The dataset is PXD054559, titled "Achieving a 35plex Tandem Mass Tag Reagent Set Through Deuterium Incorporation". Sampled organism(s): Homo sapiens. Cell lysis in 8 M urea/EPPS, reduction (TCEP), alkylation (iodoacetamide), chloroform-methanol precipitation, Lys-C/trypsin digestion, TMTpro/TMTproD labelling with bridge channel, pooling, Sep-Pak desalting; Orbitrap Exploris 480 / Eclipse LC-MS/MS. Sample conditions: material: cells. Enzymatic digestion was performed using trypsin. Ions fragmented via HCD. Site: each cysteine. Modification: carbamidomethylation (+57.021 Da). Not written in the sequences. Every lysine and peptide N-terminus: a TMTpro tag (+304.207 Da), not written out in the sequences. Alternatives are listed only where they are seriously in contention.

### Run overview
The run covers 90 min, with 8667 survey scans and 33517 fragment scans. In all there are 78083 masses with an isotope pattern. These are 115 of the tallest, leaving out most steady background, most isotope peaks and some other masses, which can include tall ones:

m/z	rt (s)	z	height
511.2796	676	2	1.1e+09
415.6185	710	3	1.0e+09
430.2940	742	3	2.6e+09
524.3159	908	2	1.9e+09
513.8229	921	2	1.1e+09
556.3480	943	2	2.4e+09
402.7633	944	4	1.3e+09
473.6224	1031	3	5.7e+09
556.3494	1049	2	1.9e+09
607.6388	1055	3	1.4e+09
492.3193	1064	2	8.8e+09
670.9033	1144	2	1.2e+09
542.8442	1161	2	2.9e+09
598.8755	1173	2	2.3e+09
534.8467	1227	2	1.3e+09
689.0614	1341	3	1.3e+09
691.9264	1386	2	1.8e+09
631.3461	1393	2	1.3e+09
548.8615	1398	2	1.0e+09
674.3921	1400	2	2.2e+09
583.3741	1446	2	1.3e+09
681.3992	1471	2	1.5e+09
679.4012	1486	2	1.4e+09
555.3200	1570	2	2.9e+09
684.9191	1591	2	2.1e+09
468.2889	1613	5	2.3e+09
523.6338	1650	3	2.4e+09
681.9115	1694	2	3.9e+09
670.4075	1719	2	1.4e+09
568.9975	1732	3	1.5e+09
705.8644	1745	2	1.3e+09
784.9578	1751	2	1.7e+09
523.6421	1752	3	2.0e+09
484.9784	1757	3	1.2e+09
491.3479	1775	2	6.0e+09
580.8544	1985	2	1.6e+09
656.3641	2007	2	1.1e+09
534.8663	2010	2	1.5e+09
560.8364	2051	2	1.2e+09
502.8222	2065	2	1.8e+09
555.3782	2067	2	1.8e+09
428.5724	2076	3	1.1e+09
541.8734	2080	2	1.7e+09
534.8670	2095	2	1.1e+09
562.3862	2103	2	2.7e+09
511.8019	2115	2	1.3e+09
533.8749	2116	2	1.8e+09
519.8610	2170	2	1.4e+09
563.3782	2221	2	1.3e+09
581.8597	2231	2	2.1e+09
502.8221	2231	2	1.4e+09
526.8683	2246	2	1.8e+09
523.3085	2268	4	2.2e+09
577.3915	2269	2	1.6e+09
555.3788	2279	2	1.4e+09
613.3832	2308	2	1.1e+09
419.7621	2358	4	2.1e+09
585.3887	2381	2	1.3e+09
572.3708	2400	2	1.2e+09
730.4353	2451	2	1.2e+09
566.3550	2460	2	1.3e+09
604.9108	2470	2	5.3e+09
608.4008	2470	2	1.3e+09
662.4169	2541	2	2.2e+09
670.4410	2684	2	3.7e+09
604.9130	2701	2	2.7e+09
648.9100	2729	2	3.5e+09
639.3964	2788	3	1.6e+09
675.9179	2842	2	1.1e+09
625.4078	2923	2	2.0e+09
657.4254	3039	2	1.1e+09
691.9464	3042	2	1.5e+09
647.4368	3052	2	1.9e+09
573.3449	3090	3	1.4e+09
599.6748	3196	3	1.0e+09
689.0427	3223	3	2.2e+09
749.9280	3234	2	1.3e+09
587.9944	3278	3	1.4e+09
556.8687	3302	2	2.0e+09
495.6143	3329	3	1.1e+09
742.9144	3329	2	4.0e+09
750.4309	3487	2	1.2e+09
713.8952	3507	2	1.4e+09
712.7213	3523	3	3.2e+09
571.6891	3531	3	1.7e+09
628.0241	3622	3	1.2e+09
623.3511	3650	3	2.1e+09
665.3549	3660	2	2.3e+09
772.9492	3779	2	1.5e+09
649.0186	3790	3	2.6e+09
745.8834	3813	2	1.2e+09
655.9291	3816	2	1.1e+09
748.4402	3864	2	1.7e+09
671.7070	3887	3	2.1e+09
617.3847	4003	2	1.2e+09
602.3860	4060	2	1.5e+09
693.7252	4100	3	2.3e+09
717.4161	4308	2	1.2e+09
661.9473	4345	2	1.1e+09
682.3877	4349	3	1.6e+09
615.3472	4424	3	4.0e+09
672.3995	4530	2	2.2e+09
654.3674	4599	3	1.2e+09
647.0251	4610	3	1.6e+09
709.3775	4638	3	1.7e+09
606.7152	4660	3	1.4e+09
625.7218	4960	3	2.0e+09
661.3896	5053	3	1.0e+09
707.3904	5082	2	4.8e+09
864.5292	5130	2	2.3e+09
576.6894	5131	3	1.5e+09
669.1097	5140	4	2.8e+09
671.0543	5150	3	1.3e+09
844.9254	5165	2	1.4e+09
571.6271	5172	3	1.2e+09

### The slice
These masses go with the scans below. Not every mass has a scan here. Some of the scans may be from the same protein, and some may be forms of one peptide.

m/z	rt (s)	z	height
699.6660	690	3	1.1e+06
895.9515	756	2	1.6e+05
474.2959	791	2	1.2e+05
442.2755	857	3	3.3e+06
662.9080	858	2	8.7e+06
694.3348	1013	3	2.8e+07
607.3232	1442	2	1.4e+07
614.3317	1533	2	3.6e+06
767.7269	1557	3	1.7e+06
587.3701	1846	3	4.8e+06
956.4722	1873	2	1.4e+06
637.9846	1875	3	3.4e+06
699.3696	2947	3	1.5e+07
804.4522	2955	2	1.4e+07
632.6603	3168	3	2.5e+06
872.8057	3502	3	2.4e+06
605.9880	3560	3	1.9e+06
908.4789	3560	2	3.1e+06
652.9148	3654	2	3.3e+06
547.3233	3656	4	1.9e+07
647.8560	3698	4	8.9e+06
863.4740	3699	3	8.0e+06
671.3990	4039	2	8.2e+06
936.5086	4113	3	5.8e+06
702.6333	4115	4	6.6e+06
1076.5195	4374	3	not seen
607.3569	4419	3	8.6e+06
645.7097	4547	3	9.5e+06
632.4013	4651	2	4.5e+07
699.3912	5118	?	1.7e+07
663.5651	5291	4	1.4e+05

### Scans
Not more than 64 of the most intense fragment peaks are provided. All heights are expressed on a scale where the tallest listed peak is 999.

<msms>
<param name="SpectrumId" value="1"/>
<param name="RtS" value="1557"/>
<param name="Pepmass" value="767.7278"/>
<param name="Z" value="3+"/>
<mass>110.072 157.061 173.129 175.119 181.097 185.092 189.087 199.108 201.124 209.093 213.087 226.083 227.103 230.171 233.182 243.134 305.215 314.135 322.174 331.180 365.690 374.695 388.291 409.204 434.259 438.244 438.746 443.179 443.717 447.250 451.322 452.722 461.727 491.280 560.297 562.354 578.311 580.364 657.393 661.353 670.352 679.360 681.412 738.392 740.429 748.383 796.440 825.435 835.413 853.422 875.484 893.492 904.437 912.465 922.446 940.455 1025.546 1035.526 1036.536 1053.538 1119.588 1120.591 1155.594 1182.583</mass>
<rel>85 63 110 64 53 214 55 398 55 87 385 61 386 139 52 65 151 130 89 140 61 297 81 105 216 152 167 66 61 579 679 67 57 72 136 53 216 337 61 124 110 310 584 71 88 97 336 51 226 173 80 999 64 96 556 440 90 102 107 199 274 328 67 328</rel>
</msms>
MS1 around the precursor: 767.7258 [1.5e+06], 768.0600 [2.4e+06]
Proposed peptides:
  EGSTSSSLEPEPDTEK 0.99
Source protein: Rho GTPase-activating protein 39 (ARHGAP39, Q9C0H5)
Assigned peaks:
  173.129 int(SL-CO)
  185.092 int(PD-CO)
  189.087 int(ST)
  199.108 int(EP-CO)
  201.124 int(SL)
  209.093 int(EP-H2O)
  213.087 int(PD)
  227.103 int(EP)
  243.134 int(LE)
  305.215 intact tag
  314.135 int(PDT)
  434.259 b1+
  438.244 y5-H2O++
  438.746 y5-H2O++ M+1
  443.179 int(EPDT)
  447.250 y5++
  451.322 y1+
  491.280 b2+
  560.297 y7++
  562.354 y2-H2O+
  578.311 b3+
  580.364 y2+
  661.353 b4-H2O+
  679.360 b4+
  681.412 y3+
  748.383 b5-H2O+
  796.440 y4+
  825.435 a6+
  835.413 b6-H2O+
  853.422 b6+
  875.484 y5-H2O+
  893.492 y5+
  912.465 a7+
  922.446 b7-H2O+
  940.455 b7+
  1025.546 a8+
  1035.526 b8-H2O+
  1036.536 b8-H2O+ M+1
  1053.538 b8+
  1119.588 y7+
  1120.591 y7+ M+1
  1182.583 b9+

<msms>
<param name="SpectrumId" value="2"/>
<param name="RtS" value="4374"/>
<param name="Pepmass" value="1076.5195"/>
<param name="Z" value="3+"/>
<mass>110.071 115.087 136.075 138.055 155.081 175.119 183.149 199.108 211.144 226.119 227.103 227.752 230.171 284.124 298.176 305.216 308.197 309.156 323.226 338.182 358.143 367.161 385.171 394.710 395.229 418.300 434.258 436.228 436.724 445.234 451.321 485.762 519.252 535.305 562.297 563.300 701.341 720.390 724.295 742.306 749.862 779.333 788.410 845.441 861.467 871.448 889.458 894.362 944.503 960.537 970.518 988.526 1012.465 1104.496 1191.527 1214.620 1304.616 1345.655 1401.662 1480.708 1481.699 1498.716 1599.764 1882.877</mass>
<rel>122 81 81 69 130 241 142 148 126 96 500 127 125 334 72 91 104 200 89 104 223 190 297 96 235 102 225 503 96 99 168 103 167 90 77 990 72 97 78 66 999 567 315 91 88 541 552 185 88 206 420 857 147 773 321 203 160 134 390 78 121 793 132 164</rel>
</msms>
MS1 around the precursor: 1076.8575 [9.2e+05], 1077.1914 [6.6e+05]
Proposed peptides:
  EEPQTVPEMPGETPPLSPIDMESQER 0.99
Source protein: Transcription factor Jun (JUN, P05412)
Assigned peaks:
  155.081 int(PG)
  175.119 y1+
  183.149 int(PL-CO)
  199.108 int(TP)
  211.144 int(PL)
  226.119 int(PQ)
  227.103 int(EP)
  284.124 int(PGE)
  298.176 int(TVP)
  305.216 intact tag
  308.197 int(PPL)
  358.143 int(PEM)
  385.171 int(PGET)
  395.229 int(PPLS)
  434.258 b1+
  519.252 y4+
  535.305 a2+
  563.300 b2+
  701.341 y12++
  749.862 y13++
  779.333 y6+
  788.410 b4+
  861.467 a5+
  871.448 b5-H2O+
  889.458 b5+
  894.362 y7+
  960.537 a6+
  970.518 b6-H2O+
  988.526 b6+
  1104.496 y9+
  1191.527 y10+
  1214.620 b8+
  1304.616 y11+
  1345.655 b9+
  1401.662 y12+
  1480.708 y13-H2O+
  1498.716 y13+
  1599.764 y14+
  1882.877 y17+

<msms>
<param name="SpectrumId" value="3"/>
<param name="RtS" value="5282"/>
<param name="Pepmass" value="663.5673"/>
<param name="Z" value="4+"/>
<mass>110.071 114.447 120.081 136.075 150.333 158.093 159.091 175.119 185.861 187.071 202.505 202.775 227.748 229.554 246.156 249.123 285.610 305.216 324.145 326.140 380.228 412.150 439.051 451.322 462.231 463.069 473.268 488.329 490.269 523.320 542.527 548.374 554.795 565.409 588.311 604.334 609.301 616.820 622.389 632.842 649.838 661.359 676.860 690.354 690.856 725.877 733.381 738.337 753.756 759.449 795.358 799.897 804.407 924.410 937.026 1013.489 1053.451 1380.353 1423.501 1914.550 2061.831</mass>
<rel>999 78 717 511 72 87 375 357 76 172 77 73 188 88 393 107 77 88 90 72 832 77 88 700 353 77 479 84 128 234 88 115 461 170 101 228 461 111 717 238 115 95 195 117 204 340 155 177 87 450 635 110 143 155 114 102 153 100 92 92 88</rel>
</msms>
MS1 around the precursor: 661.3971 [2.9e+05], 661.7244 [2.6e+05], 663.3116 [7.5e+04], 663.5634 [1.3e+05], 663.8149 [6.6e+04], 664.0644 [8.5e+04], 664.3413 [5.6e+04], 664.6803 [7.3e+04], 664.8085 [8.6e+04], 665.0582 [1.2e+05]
Proposed peptides: no confident match

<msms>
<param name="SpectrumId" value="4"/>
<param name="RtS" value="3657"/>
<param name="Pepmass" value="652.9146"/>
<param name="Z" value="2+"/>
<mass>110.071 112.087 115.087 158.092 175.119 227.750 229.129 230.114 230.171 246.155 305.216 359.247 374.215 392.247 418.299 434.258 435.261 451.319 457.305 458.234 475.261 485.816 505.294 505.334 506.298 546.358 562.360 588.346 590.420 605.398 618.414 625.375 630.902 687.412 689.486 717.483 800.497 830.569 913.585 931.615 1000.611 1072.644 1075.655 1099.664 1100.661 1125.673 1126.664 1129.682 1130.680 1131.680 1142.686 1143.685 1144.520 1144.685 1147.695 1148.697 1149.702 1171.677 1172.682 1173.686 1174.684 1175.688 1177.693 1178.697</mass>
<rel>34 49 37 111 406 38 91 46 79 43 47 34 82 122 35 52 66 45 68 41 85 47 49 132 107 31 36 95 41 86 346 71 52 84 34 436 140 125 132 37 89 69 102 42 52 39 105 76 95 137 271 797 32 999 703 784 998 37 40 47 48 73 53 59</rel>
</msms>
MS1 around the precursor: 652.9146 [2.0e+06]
Proposed peptides:
  SLLVLTGAAR 0.99
Source protein: Alpha-ketoglutarate-dependent dioxygenase alkB homolog 4 (ALKBH4, Q9NXW9)
Assigned peaks:
  112.087 Imm-R-NH3
  158.092 y1-NH3+
  175.119 y1+
  229.129 y2-NH3+
  230.114 int(TGA)
  246.155 y2+
  305.216 intact tag
  374.215 y4+
  392.247 b1+
  458.234 y5-NH3+
  475.261 y5+
  505.334 b2+
  588.346 y6+
  590.420 a3+
  618.414 b3+
  687.412 y7+
  689.486 a4+
  717.483 b4+
  800.497 y8+
  830.569 b5+
  913.585 y9+
  931.615 b6+

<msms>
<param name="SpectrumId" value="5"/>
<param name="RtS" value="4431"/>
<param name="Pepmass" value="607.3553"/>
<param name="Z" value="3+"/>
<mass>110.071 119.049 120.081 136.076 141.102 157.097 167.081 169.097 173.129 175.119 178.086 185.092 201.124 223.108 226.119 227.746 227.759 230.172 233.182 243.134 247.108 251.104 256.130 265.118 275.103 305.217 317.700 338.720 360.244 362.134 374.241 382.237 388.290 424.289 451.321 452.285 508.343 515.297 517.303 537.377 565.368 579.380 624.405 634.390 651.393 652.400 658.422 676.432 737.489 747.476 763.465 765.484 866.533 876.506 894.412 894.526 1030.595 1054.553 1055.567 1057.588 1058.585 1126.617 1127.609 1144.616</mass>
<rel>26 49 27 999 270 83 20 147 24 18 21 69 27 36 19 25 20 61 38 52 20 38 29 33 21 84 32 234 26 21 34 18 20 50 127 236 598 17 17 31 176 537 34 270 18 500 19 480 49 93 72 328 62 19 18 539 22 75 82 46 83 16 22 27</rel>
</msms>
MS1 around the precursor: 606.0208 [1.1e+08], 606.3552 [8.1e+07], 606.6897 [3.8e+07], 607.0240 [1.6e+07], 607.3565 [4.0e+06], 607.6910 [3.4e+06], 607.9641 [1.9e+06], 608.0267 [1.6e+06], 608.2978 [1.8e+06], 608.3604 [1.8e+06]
Proposed peptides:
  FLSLEYSPAGK 0.99
Source protein: Rho GTPase-activating protein 39 (ARHGAP39, Q9C0H5)
Assigned peaks:
  120.081 Imm-F
  136.076 Imm-Y
  141.102 int(PA-CO)
  157.097 int(SP-CO)
  167.081 int(SP-H2O)
  169.097 int(PA)
  173.129 int(LS-CO)
  185.092 int(SP)
  201.124 int(LS)
  223.108 int(YS-CO)
  226.119 int(PAG)
  243.134 int(LE)
  251.104 int(YS)
  256.130 int(SPA)
  305.217 intact tag
  338.720 y4++
  382.237 y5++
  424.289 a1+
  451.321 y1+
  452.285 b1+
  508.343 y2+
  537.377 a2+
  565.368 b2+
  579.380 y3+
  624.405 a3+
  634.390 b3-H2O+
  652.400 b3+
  658.422 y4-H2O+
  676.432 y4+
  737.489 a4+
  747.476 b4-H2O+
  763.465 y5+
  765.484 b4+
  866.533 a5+
  894.526 b5+
  1055.567 y7+
  1057.588 b6+
  1126.617 b7-H2O+
  1144.616 b7+

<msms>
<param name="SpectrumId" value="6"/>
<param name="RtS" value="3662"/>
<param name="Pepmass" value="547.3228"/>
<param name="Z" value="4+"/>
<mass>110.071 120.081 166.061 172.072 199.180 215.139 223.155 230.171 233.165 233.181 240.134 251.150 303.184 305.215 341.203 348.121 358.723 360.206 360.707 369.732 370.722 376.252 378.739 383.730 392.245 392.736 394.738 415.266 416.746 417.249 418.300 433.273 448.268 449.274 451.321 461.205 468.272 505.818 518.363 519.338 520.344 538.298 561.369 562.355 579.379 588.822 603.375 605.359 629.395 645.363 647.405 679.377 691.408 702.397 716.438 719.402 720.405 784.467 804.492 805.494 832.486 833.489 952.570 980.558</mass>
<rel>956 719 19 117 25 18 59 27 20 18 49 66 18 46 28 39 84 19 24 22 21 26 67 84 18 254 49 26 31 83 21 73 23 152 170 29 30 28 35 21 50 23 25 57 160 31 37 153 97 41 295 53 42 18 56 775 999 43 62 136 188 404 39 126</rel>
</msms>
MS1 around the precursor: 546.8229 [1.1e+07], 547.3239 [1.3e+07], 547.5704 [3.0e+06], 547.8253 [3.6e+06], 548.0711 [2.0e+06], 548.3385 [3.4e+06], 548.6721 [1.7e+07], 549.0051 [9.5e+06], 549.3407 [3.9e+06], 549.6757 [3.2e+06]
Proposed peptides:
  AGLTHIITMDLHQK 0.50
  AGLTHLITMDLHQK 0.50
The sequence fits with Ile and with Leu.
Source protein: Phosphoribosyl pyrophosphate synthase-associated protein 1 (PRPSAP1, Q14558) (or a close relative)
Assigned peaks for the leading candidate:
  110.071 Imm-H
  305.215 intact tag
  348.121 int(TMD)
  358.723 y3++
  376.252 b1+
  383.730 b5-H2O++
  392.736 b5++
  415.266 y4++
  433.273 b2+
  449.274 b6++
  451.321 y1+
  461.205 int(ITMD)
  468.272 y9+++
  505.818 b7++
  518.363 a3+
  538.298 y6++
  561.369 y2-H2O+
  562.355 y2-NH3+
  579.379 y2+
  588.822 y7++
  629.395 b4-H2O+
  645.363 y8++
  647.405 b4+
  679.377 b10++
  716.438 y3+
  784.467 b5+

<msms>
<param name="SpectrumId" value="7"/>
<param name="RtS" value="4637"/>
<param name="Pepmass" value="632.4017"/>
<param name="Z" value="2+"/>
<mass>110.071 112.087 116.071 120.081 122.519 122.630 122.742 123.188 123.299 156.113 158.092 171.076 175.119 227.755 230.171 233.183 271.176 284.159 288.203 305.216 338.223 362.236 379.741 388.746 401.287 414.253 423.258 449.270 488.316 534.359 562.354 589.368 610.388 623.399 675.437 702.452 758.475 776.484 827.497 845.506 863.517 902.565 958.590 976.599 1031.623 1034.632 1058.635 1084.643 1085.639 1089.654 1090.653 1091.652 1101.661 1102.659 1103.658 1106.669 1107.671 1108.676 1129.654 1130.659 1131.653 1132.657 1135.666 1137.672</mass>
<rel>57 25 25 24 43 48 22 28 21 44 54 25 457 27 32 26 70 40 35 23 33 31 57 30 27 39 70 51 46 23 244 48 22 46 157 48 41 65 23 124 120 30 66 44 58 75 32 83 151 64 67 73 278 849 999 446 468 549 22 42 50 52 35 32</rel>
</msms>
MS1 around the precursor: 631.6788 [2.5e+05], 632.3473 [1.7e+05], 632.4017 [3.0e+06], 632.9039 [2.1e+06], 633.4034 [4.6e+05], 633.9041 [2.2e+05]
Proposed peptides:
  GSLITSLLR 0.99
Source protein: Quinone oxidoreductase PIG3 (TP53I3, Q53FA7)
Assigned peaks:
  112.087 Imm-R-NH3
  158.092 y1-NH3+
  175.119 y1+
  271.176 y2-NH3+
  288.203 y2+
  305.216 intact tag
  362.236 b1+
  401.287 y3+
  449.270 b2+
  488.316 y4+
  534.359 a3+
  562.354 b3+
  589.368 y5+
  623.399 prec-H2O++
  675.437 b4+
  702.452 y6+
  758.475 b5-H2O+
  776.484 b5+
  845.506 b6-H2O+
  863.517 b6+
  902.565 y8+
  958.590 b7-H2O+
  976.599 b7+

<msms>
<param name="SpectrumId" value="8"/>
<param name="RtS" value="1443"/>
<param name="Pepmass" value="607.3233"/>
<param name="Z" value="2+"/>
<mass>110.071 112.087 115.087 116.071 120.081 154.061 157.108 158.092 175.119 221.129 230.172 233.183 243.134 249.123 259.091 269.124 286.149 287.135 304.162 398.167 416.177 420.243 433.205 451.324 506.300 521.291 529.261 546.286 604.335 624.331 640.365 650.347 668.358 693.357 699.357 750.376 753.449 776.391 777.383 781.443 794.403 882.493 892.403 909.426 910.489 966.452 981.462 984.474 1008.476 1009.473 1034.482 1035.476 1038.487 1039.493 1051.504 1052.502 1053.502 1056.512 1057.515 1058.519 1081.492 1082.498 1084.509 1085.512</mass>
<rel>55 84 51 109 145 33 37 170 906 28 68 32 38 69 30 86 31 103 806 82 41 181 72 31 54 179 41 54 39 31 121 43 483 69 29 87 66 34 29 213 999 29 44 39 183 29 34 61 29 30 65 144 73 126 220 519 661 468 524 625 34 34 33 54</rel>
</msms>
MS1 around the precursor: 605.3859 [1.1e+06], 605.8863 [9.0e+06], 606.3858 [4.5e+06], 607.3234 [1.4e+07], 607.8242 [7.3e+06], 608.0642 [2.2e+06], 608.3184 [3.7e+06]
Proposed peptides:
  DTFIEER 0.99
Source protein: CTTNBP2 N-terminal-like protein (CTTNBP2NL, Q9P2B4)
Assigned peaks:
  112.087 Imm-R-NH3
  120.081 Imm-F
  157.108 y1-H2O+
  158.092 y1-NH3+
  175.119 y1+
  221.129 int(TF-CO)
  243.134 int(IE)
  249.123 int(TF)
  259.091 int(EE)
  286.149 y2-H2O+
  287.135 y2-NH3+
  304.162 y2+
  416.177 y3-NH3+
  420.243 b1+
  433.205 y3+
  521.291 b2+
  529.261 y4-NH3+
  546.286 y4+
  640.365 a3+
  650.347 b3-H2O+
  668.358 b3+
  693.357 y5+
  753.449 a4+
  776.391 y6-H2O+
  777.383 y6-NH3+
  781.443 b4+
  794.403 y6+
  882.493 a5+
  910.489 b5+

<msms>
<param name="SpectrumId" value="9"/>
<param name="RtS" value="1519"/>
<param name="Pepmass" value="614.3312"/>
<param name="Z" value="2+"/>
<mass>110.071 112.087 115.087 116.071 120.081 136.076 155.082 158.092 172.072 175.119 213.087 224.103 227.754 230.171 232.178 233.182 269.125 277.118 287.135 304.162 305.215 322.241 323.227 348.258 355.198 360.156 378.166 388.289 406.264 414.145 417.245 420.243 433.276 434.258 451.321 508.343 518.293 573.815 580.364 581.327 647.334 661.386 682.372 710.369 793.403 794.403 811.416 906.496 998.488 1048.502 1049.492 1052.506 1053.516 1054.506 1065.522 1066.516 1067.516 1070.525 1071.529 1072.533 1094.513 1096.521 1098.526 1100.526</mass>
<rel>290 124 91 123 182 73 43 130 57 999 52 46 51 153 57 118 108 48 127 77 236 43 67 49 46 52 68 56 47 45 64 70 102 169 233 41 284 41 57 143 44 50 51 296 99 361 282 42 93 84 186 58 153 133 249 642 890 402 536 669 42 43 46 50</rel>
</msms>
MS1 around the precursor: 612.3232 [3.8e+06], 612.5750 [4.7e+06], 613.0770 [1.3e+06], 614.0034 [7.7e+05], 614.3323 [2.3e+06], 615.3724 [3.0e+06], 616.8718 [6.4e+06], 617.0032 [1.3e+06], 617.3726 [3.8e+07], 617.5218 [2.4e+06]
Proposed peptides:
  EFETIER 0.99
Source protein: Cleavage and polyadenylation specificity factor subunit 1 (CPSF1, Q10570) (or a close relative)
Assigned peaks:
  112.087 Imm-R-NH3
  120.081 Imm-F
  158.092 y1-NH3+
  175.119 y1+
  287.135 y2-NH3+
  304.162 y2+
  305.215 intact tag
  360.156 int(FET-H2O)
  378.166 int(FET)
  406.264 a1+
  417.245 y3+
  434.258 b1+
  518.293 y4+
  581.327 b2+
  647.334 y5+
  682.372 a3+
  710.369 b3+
  793.403 b4-H2O+
  794.403 y6+
  811.416 b4+
  906.496 b5-H2O+

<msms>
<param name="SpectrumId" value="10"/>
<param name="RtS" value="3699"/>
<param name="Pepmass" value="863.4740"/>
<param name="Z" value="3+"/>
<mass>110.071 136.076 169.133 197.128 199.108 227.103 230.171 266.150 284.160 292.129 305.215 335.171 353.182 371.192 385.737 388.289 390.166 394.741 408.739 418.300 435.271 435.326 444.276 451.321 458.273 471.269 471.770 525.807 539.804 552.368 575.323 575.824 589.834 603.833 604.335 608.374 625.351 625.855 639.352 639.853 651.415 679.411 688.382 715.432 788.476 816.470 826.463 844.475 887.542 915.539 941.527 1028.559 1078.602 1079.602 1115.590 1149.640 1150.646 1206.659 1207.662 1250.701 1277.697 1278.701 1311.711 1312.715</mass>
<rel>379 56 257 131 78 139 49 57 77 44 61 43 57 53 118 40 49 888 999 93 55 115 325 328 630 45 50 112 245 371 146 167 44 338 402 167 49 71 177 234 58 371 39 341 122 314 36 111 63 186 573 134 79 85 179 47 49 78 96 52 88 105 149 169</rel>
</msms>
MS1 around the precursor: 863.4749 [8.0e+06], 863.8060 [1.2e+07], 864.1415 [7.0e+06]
Proposed peptides:
  LW[Trp->Kynurenin]AHVYAGAPVSSPEYTK 0.90
Source protein: Ubiquitin-conjugating enzyme E2 K (UBE2K, P61086)
Assigned peaks:
  110.071 Imm-H
  136.076 Imm-Y
  169.133 int(PV-CO)
  197.128 int(PV)
  199.108 int(PE-CO)
  227.103 int(PE)
  266.150 int(PVS-H2O)
  284.160 int(PVS)
  292.129 int(YAG)
  305.215 intact tag
  371.192 int(PVSS)
  390.166 int(PEY)
  408.739 b4++
  418.300 b1+
  451.321 y1+
  458.273 b5++
  471.269 y5++
  471.770 y5++ M+1
  539.804 b6++
  552.368 y2+
  575.323 b7++
  575.824 b7++ M+1
  603.833 b8++
  604.335 b8++ M+1
  608.374 b2+
  639.352 b9++
  639.853 b9++ M+1
  651.415 a3+
  679.411 b3+
  715.432 y3+
  788.476 a4+
  816.470 b4+
  826.463 y4-H2O+
  844.475 y4+
  887.542 a5+
  915.539 b5+
  941.527 y5+
  1028.559 y6+
  1078.602 b6+
  1079.602 b6+ M+1
  1115.590 y7+
  1149.640 b7+
  1150.646 b7+ M+1
  1206.659 b8+
  1207.662 b8+ M+1
  1277.697 b9+
  1278.701 b9+ M+1
  1311.711 y9+
  1312.715 y9+ M+1

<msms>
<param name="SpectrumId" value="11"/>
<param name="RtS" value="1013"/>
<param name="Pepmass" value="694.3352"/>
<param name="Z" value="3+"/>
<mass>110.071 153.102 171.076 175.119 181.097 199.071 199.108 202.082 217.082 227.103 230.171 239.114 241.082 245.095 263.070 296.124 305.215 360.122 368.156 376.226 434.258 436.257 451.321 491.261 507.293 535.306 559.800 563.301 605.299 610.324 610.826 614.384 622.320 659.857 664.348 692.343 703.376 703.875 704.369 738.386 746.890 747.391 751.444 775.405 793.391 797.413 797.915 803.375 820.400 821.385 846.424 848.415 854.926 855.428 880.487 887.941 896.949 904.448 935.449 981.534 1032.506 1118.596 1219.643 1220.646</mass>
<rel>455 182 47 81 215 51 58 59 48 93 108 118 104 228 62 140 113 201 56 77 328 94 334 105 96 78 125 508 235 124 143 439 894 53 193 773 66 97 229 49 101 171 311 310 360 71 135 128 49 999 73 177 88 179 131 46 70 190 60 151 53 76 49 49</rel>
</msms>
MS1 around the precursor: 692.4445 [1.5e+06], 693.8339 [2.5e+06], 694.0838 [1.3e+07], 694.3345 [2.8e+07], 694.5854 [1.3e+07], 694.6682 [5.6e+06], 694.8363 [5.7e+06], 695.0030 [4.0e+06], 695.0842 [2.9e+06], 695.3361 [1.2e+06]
Proposed peptides:
  MADPESNQEAVNSSAAR 0.99
Source protein: E3 ubiquitin-protein ligase TRIP12 (TRIP12, Q14669)
Assigned peaks:
  175.119 y1+
  305.215 intact tag
  436.257 b1+
  491.261 y5+
  507.293 b2+
  605.299 y6+
  622.320 b3+
  704.369 y7+
  775.405 y8+
  848.415 b5+
  904.448 y9+
  935.449 b6+
  1032.506 y10+

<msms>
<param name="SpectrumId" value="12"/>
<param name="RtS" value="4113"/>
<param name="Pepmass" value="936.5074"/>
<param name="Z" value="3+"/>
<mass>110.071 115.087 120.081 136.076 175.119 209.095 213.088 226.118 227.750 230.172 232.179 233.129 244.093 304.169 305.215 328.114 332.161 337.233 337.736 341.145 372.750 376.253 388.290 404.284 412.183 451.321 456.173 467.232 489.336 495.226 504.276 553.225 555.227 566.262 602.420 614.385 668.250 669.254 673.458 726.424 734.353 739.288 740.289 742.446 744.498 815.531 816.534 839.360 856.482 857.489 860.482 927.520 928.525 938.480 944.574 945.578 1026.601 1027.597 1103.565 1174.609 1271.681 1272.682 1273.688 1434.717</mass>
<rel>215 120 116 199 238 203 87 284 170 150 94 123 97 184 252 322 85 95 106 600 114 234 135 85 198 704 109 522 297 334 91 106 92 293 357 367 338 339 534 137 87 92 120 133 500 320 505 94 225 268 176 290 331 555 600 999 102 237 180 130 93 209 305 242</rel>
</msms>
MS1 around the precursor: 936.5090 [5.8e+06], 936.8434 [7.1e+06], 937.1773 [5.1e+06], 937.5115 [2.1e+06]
Proposed peptides:
  ALLAAAEPDDPQDAVVANQYK 0.99
Source protein: Ubiquitin-conjugating enzyme E2 K (UBE2K, P61086)
Assigned peaks:
  136.076 Imm-Y
  305.215 intact tag
  328.114 int(PDD)
  341.145 int(DPQ)
  376.253 b1+
  412.183 int(PQDA)
  451.321 y1+
  456.173 int(DDPQ)
  489.336 b2+
  553.225 int(PDDPQ)
  602.420 b3+
  614.385 y2+
  668.250 int(PDDPQD)
  673.458 b4+
  742.446 y3+
  744.498 b5+
  815.531 b6+
  856.482 y4+
  927.520 y5+
  928.525 y5+ M+1
  944.574 b7+
  1026.601 y6+
  1103.565 y18++
  1271.681 b10+

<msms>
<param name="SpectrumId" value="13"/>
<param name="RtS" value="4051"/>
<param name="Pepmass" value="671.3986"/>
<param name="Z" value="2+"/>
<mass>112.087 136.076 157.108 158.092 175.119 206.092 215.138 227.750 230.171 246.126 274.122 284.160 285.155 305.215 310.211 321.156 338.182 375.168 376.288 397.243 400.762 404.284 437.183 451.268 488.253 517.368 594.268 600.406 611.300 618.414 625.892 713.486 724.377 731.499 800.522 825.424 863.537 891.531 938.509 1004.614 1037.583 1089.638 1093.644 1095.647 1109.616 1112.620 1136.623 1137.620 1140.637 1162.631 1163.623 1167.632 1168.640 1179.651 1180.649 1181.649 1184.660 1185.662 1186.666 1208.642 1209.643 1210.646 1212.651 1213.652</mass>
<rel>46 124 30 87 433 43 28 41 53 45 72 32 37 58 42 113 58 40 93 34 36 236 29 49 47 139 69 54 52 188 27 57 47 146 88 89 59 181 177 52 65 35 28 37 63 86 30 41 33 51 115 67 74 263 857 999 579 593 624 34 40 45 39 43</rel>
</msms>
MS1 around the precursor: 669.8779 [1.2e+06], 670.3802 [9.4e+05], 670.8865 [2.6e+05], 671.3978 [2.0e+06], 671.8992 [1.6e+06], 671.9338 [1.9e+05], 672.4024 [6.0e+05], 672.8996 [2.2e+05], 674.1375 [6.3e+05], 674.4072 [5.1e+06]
Proposed peptides:
  VITLCLYR 0.99
Source protein: Cleavage and polyadenylation specificity factor subunit 1 (CPSF1, Q10570)
Assigned peaks:
  112.087 Imm-R-NH3
  136.076 Imm-Y
  157.108 y1-H2O+
  158.092 y1-NH3+
  175.119 y1+
  305.215 intact tag
  321.156 y2-NH3+
  338.182 y2+
  375.168 int(TLC)
  376.288 a1+
  404.284 b1+
  437.183 int(CLY)
  451.268 y3+
  488.253 int(ITLC)
  517.368 b2+
  594.268 y4-NH3+
  600.406 b3-H2O+
  611.300 y4+
  618.414 b3+
  713.486 b4-H2O+
  724.377 y5+
  731.499 b4+
  825.424 y6+
  863.537 a5+
  891.531 b5+
  938.509 y7+
  1004.614 b6+

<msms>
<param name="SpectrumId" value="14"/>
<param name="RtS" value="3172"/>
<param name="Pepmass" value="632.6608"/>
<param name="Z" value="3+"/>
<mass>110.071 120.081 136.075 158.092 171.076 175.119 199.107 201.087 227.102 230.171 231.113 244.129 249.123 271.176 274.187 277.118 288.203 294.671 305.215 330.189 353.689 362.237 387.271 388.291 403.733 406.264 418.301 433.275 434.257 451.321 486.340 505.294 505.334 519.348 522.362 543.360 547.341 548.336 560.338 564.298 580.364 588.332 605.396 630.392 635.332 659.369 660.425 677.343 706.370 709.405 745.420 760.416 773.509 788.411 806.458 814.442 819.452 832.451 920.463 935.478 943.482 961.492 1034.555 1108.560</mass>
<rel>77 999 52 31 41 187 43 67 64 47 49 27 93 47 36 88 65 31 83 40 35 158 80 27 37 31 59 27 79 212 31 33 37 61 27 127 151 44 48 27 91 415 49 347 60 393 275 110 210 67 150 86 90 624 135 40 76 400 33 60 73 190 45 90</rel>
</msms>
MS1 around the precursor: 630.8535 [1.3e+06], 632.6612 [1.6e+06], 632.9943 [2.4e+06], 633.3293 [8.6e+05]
Proposed peptides:
  GPEAEFESDSGVVLR 0.99
Source protein: SRR1-like protein (SRRD, Q9UH36)
Assigned peaks:
  120.081 Imm-F
  158.092 y1-NH3+
  175.119 y1+
  199.107 int(PE-CO)
  201.087 int(EA)
  227.102 int(PE)
  244.129 int(SGV)
  249.123 int(EF-CO)
  271.176 y2-NH3+
  277.118 int(EF)
  288.203 y2+
  305.215 intact tag
  362.237 b1+
  387.271 y3+
  486.340 y4+
  543.360 y5+
  560.338 a3+
  588.332 b3+
  630.392 y6+
  659.369 b4+
  745.420 y7+
  760.416 a5+
  788.411 b5+
  814.442 y8-H2O+
  832.451 y8+
  935.478 b6+
  943.482 y9-H2O+
  961.492 y9+
  1108.560 y10+

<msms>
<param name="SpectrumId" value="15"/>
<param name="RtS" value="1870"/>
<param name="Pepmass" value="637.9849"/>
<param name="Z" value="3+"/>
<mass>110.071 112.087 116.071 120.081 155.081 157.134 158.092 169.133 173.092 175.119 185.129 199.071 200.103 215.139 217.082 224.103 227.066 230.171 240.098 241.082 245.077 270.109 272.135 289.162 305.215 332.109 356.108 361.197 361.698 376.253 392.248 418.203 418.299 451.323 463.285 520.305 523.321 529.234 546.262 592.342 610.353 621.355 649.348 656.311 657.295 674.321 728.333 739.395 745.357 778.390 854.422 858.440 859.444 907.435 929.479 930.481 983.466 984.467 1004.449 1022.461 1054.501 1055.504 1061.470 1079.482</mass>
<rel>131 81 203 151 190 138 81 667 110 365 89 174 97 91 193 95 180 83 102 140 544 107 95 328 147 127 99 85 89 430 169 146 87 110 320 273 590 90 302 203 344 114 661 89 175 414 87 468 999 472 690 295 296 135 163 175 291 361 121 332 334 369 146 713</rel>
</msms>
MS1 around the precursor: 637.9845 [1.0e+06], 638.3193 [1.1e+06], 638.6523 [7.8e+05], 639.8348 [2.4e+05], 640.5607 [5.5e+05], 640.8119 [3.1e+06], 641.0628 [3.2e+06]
Proposed peptides:
  AFSEDEALAQQENR 0.99
Source protein: Rho GTPase-activating protein 39 (ARHGAP39, Q9C0H5)
Assigned peaks:
  112.087 Imm-R-NH3
  120.081 Imm-F
  157.134 int(AL-CO)
  158.092 y1-NH3+
  175.119 y1+
  185.129 int(AL)
  199.071 int(SE-H2O)
  200.103 int(AQ)
  217.082 int(SE)
  227.066 int(ED-H2O)
  245.077 int(ED)
  272.135 y2-NH3+
  289.162 y2+
  305.215 intact tag
  332.109 int(SED)
  376.253 b1+
  418.203 y3+
  523.321 b2+
  529.234 y4-NH3+
  546.262 y4+
  592.342 b3-H2O+
  610.353 b3+
  656.311 y5-H2O+
  657.295 y5-NH3+
  674.321 y5+
  728.333 y6-NH3+
  739.395 b4+
  745.357 y6+
  854.422 b5+
  858.440 y7+
  859.444 y7+ M+1
  929.479 y8+
  930.481 y8+ M+1
  983.466 b6+
  984.467 b6+ M+1
  1054.501 b7+
  1055.504 b7+ M+1

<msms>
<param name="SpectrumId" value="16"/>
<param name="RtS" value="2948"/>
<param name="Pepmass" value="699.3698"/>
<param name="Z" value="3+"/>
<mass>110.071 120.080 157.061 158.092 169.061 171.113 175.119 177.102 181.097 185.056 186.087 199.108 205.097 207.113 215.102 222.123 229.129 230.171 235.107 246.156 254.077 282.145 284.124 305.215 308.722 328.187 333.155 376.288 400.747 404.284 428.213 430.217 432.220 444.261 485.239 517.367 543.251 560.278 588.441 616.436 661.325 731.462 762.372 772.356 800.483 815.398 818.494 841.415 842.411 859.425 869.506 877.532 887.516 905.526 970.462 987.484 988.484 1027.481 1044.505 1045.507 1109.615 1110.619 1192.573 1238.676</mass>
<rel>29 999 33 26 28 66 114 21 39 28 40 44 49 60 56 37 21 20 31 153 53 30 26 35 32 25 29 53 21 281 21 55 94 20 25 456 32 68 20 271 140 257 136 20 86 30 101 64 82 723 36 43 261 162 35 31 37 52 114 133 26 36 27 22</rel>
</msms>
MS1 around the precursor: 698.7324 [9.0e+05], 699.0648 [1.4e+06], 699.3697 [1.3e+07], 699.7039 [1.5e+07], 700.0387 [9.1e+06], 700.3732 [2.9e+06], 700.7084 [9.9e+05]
Proposed peptides:
  VLVDSSFGQPTTQGEAR 0.99
Source protein: Cleavage and polyadenylation specificity factor subunit 1 (CPSF1, Q10570)
Assigned peaks:
  120.080 Imm-F
  158.092 y1-NH3+
  171.113 int(PT-CO)
  175.119 y1+
  177.102 int(FG-CO)
  181.097 int(PT-H2O)
  186.087 int(GQ)
  199.108 int(PT)
  205.097 int(FG)
  207.113 int(SF-CO)
  215.102 int(VD)
  229.129 y2-NH3+
  235.107 int(SF)
  246.156 y2+
  305.215 intact tag
  328.187 int(LVD)
  333.155 int(FGQ)
  376.288 a1+
  404.284 b1+
  428.213 int(QPTT)
  430.217 y8++
  432.220 y4+
  485.239 y9-H2O++
  517.367 b2+
  543.251 y5-NH3+
  560.278 y5+
  588.441 a3+
  616.436 b3+
  661.325 y6+
  731.462 b4+
  762.372 y7+
  800.483 b5-H2O+
  818.494 b5+
  841.415 y8-H2O+
  859.425 y8+
  877.532 a6+
  887.516 b6-H2O+
  905.526 b6+
  970.462 y9-NH3+
  987.484 y9+
  988.484 y9+ M+1
  1027.481 y10-NH3+
  1044.505 y10+
  1045.507 y10+ M+1
  1109.615 b8+

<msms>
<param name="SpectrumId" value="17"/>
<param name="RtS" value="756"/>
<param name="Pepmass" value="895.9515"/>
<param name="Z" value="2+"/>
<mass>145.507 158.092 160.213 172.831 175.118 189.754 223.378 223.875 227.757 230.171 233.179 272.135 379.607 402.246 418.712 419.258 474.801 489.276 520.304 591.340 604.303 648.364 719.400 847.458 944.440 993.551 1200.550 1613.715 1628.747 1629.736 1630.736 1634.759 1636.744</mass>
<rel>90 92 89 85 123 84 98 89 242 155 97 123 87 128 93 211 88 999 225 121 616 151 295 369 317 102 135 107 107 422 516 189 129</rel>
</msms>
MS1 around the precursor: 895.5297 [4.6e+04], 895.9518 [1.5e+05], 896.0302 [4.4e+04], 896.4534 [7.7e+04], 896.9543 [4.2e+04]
Proposed peptides:
  NTAGAQPQDDSIGGR 0.99
Source protein: E3 ubiquitin-protein ligase TRIP12 (TRIP12, Q14669)
Assigned peaks:
  158.092 y1-NH3+
  175.118 y1+
  272.135 y3-NH3+
  402.246 y4+
  419.258 b1+
  489.276 y5+
  520.304 b2+
  591.340 b3+
  604.303 y6+
  648.364 b4+
  719.400 b5+
  847.458 b6+
  944.440 y9+
  1200.550 y12+

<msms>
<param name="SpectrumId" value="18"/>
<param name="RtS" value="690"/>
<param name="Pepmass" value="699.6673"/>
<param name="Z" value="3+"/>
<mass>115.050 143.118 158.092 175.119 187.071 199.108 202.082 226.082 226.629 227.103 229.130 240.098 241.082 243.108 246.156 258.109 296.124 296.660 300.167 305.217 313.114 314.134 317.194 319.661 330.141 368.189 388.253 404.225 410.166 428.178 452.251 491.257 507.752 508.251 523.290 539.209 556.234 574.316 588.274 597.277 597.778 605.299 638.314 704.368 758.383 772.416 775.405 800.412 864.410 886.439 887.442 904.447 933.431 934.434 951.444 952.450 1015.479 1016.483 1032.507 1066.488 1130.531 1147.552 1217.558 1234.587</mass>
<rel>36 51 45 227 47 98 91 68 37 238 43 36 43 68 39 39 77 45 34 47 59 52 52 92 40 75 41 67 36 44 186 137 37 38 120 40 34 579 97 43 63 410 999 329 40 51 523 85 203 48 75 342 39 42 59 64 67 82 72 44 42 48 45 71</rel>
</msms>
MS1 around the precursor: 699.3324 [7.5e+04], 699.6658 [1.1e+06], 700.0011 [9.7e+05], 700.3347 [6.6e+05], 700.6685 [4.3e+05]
Against scan 11, the neutral mass is about 16.00 Da heavier. Recurring here: that scan's y1+, y5+, y6+, y7+, y8+, y9+ and y10+. Moved by the same mass: that scan's b1+ to 452.251, b2+ to 523.290, b3+ to 638.314, b5+ to 864.410, b6+ to 951.444.
Proposed peptides:
  M[Oxidation]ADPESNQEAVNSSAAR 0.99
Source protein: E3 ubiquitin-protein ligase TRIP12 (TRIP12, Q14669)
Assigned peaks:
  158.092 y1-NH3+
  175.119 y1+
  187.071 int(AD)
  199.108 int(PE-CO)
  202.082 int(SN)
  227.103 int(PE)
  229.130 y2-NH3+
  240.098 int(QE-H2O)
  243.108 int(NQ)
  246.156 y2+
  258.109 int(QE)
  296.124 int(PES-H2O)
  300.167 y3-NH3+
  305.217 intact tag
  314.134 int(PES)
  317.194 y3+
  330.141 int(SNQ)
  404.225 y4+
  428.178 int(PESN)
  452.251 b1+
  491.257 y5+
  507.752 y10-H2O++
  508.251 y10-H2O++ M+1
  523.290 b2+
  556.234 int(PESNQ)
  574.316 b3-CH4SO+
  588.274 y6-NH3+
  605.299 y6+
  638.314 b3+
  704.368 y7+
  758.383 y8-NH3+
  775.405 y8+
  800.412 b5-CH4SO+
  864.410 b5+
  886.439 y9-H2O+
  887.442 b6-CH4SO+
  904.447 y9+
  933.431 b6-H2O+
  934.434 b6-H2O+ M+1
  951.444 b6+
  952.450 b6+ M+1
  1015.479 y10-NH3+
  1016.483 y10-NH3+ M+1
  1032.507 y10+

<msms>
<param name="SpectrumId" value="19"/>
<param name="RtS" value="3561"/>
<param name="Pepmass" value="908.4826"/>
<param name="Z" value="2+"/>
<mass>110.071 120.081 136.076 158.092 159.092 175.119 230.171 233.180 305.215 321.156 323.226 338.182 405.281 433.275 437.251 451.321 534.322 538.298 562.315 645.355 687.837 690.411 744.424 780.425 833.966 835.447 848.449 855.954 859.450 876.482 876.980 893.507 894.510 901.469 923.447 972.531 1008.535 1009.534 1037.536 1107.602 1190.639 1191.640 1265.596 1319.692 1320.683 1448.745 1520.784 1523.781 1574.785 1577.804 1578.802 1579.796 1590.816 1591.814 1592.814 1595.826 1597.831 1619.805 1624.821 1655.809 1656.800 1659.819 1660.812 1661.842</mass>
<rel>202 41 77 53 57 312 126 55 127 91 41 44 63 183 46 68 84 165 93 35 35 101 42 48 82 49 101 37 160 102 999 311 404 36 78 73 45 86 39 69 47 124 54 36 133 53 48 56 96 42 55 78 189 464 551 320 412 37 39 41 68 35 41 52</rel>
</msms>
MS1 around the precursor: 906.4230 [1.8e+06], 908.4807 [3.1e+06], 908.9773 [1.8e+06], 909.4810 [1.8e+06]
Proposed peptides:
  QEM[Oxidation]VDIIETVYR 0.99
Source protein: Thioredoxin-like protein 4A (TXNL4A, P83876)
Assigned peaks:
  136.076 Imm-Y
  158.092 y1-NH3+
  175.119 y1+
  305.215 intact tag
  321.156 y2-NH3+
  338.182 y2+
  405.281 a1+
  433.275 b1+
  437.251 y3+
  534.322 a2+
  538.298 y4+
  562.315 b2+
  645.355 b3-CH4SO+
  744.424 b4-CH4SO+
  780.425 y6+
  859.450 b5-CH4SO+
  876.482 y7-NH3+
  893.507 y7+
  923.447 b5+
  972.531 b6-CH4SO+
  1008.535 y8+
  1107.602 y9+
  1190.639 y10-CH4SO+
  1624.821 b11-NH3+

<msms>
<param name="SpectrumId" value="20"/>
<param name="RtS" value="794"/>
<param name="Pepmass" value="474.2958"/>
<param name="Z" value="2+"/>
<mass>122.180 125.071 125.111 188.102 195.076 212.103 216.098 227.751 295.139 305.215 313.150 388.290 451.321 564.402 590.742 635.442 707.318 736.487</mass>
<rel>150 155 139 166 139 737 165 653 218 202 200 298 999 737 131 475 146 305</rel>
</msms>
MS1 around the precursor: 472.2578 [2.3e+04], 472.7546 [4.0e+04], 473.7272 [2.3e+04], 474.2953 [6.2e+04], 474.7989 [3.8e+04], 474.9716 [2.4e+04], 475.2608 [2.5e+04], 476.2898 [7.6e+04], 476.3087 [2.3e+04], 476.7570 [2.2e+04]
Proposed peptides: no peptide assigned

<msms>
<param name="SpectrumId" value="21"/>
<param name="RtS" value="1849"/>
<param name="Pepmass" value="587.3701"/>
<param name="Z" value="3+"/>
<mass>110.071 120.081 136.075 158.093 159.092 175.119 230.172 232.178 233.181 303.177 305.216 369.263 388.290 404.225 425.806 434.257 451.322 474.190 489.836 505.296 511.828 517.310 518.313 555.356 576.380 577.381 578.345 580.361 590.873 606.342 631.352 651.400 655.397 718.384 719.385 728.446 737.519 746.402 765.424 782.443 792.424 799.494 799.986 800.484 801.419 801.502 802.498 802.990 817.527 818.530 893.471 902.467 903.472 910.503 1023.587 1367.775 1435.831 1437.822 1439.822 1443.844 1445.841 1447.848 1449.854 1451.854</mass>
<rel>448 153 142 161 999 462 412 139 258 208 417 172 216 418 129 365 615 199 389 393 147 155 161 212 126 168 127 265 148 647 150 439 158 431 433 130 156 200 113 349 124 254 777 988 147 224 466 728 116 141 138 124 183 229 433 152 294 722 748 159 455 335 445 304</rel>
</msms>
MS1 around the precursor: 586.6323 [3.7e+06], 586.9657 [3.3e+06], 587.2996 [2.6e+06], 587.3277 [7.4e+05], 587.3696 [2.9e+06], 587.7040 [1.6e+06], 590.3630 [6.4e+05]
Proposed peptides:
  KLQMAEK 0.99
Source protein: Quinone oxidoreductase PIG3 (TP53I3, Q53FA7)
Assigned peaks:
  305.216 intact tag
  369.263 b1++
  425.806 b2++
  451.322 y1+
  489.836 b3++
  555.356 b4++
  580.361 y2+
  590.873 b5++
  651.400 y3+
  655.397 b6++
  737.519 b1+
  765.424 y4-NH3+
  782.443 y4+
  893.471 y5-NH3+
  910.503 y5+
  1023.587 y6+

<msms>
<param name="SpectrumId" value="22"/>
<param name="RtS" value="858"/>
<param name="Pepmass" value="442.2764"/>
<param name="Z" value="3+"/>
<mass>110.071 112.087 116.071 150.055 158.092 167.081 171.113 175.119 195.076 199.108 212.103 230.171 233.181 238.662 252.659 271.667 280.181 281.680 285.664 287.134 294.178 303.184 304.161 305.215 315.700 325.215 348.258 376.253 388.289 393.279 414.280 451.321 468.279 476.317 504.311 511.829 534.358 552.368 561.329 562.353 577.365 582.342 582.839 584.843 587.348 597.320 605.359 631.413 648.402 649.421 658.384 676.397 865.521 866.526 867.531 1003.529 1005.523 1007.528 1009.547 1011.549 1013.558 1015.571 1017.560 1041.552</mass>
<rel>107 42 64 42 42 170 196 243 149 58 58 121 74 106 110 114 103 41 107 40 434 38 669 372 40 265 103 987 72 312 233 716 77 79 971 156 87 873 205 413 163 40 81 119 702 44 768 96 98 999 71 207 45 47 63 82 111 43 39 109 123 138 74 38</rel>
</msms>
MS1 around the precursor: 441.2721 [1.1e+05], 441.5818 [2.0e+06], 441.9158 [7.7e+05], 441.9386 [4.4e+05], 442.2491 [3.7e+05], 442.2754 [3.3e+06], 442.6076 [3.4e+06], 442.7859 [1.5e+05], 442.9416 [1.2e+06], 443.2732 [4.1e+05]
Proposed peptides:
  AQTAPTK 0.99
Source protein: E3 ubiquitin-protein ligase TRIP12 (TRIP12, Q14669)
Assigned peaks:
  171.113 int(PT-CO)
  199.108 int(PT)
  305.215 intact tag
  325.215 y3++
  348.258 a1+
  376.253 b1+
  451.321 y1+
  476.317 a2+
  504.311 b2+
  534.358 y2-H2O+
  552.368 y2+
  577.365 a3+
  587.348 b3-H2O+
  605.359 b3+
  631.413 y3-H2O+
  648.402 a4+
  649.421 y3+
  658.384 b4-H2O+
  676.397 b4+

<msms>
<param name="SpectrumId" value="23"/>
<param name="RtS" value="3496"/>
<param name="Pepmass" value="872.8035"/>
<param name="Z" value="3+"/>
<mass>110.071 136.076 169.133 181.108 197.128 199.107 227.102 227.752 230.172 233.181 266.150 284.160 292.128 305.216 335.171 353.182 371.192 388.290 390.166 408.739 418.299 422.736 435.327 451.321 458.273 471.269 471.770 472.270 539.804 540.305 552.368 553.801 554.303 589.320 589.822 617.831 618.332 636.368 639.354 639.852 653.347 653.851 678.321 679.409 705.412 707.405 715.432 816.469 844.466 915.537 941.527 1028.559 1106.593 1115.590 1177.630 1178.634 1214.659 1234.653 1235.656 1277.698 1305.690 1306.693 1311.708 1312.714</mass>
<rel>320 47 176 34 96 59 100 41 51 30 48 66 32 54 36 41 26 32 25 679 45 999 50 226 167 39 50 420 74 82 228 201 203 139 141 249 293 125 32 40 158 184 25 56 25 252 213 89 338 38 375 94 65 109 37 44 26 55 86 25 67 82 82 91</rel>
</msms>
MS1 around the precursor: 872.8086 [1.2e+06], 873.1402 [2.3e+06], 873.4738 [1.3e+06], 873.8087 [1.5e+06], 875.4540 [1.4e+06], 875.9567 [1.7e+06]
Relative to scan 10, this peptide measures about 27.99 Da heavier. Shared peaks include scan 10's y1+, y2+, y3+, y5+, y5++, y6+, y7+ and y9+. Moved by the same mass, divided by the ion's charge: that scan's b2+ to 636.368, b3+ to 707.405, b4+ to 844.466, b4++ to 422.736, b5++ to 472.270.
Proposed peptides:
  LW[Dioxidation]AHVYAGAPVSSPEYTK 0.90
Source protein: Ubiquitin-conjugating enzyme E2 K (UBE2K, P61086)
Assigned peaks:
  110.071 Imm-H
  136.076 Imm-Y
  169.133 int(PV-CO)
  197.128 int(PV)
  199.107 int(PE-CO)
  227.102 int(PE)
  266.150 int(PVS-H2O)
  284.160 int(PVS)
  292.128 int(YAG)
  305.216 intact tag
  371.192 int(PVSS)
  390.166 int(PEY)
  418.299 b1+
  422.736 b4++
  451.321 y1+
  471.269 y5++
  472.270 b5++
  552.368 y2+
  553.801 b6++
  554.303 b6++ M+1
  589.320 b7++
  589.822 b7++ M+1
  617.831 b8++
  618.332 b8++ M+1
  636.368 b2+
  653.347 b9++
  653.851 b9++ M+1
  679.409 a3+
  707.405 b3+
  715.432 y3+
  816.469 a4+
  844.466 b4+
  941.527 y5+
  1028.559 y6+
  1106.593 b6+
  1115.590 y7+
  1177.630 b7+
  1178.634 b7+ M+1
  1214.659 y8+
  1234.653 b8+
  1277.698 a9+
  1305.690 b9+
  1306.693 b9+ M+1
  1311.708 y9+
  1312.714 y9+ M+1

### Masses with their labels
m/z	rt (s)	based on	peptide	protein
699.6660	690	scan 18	M[Oxidation]ADPESNQEAVNSSAAR	TRIP12
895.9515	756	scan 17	NTAGAQPQDDSIGGR	TRIP12
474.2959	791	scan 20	not assigned	-
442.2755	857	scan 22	AQTAPTK	TRIP12
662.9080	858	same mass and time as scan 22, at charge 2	AQTAPTK	TRIP12
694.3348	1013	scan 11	MADPESNQEAVNSSAAR	TRIP12
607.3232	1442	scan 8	DTFIEER	CTTNBP2NL
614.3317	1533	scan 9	EFETIER	CPSF1 (or a close relative)
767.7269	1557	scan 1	EGSTSSSLEPEPDTEK	ARHGAP39
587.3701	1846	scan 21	KLQMAEK	TP53I3
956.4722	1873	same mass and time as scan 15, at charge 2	AFSEDEALAQQENR	ARHGAP39
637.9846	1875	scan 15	AFSEDEALAQQENR	ARHGAP39
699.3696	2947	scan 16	VLVDSSFGQPTTQGEAR	CPSF1
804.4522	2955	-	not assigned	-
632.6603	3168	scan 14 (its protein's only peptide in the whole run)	GPEAEFESDSGVVLR	SRRD (rests on one peptide)
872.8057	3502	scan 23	LW[Dioxidation]AHVYAGAPVSSPEYTK	UBE2K
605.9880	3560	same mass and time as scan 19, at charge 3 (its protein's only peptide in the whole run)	QEM[Oxidation]VDIIETVYR	TXNL4A (rests on one peptide)
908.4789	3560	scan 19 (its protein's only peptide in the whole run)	QEM[Oxidation]VDIIETVYR	TXNL4A (rests on one peptide)
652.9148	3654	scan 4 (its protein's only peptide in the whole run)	SLLVLTGAAR	ALKBH4 (rests on one peptide)
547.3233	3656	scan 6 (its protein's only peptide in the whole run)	AGLTHIITMDLHQK (I or L uncertain)	PRPSAP1 (or a close relative) (rests on one peptide)
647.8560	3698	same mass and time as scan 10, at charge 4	LW[Trp->Kynurenin]AHVYAGAPVSSPEYTK	UBE2K
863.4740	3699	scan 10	LW[Trp->Kynurenin]AHVYAGAPVSSPEYTK	UBE2K
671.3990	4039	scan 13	VITLCLYR	CPSF1
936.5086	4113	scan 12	ALLAAAEPDDPQDAVVANQYK	UBE2K
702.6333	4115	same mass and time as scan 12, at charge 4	ALLAAAEPDDPQDAVVANQYK	UBE2K
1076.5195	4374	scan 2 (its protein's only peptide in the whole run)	EEPQTVPEMPGETPPLSPIDMESQER	JUN (rests on one peptide)
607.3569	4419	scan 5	FLSLEYSPAGK	ARHGAP39
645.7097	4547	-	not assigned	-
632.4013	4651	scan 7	GSLITSLLR	TP53I3
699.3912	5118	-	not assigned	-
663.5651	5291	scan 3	not assigned	-

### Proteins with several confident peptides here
- Scans 1, 5 and 15: 3 peptides of Rho GTPase-activating protein 39 (ARHGAP39, Q9C0H5). These scans cover residues 133-148, 382-392 and 602-615 of its 1083 residues.
- Scans 7 and 21: 2 peptides of Quinone oxidoreductase PIG3 (TP53I3, Q53FA7). These scans cover residues 177-183 and 259-267 of its 332 residues.
- Scans 9, 13 and 16: 3 peptides of Cleavage and polyadenylation specificity factor subunit 1 (CPSF1, Q10570). These scans cover residues 695-702, 817-833 and 1056-1062 of its 1443 residues. 1 of the peptides could also come from a close relative.
- Scans 10, 12 and 23: 2 peptides of Ubiquitin-conjugating enzyme E2 K (UBE2K, P61086). These scans cover residues 115-135 and 147-164 of its 200 residues.
- Scans 11, 17, 18 and 22: 3 peptides of E3 ubiquitin-protein ligase TRIP12 (TRIP12, Q14669). These scans cover residues 19-33, 356-372 and 1419-1425 of its 1992 residues.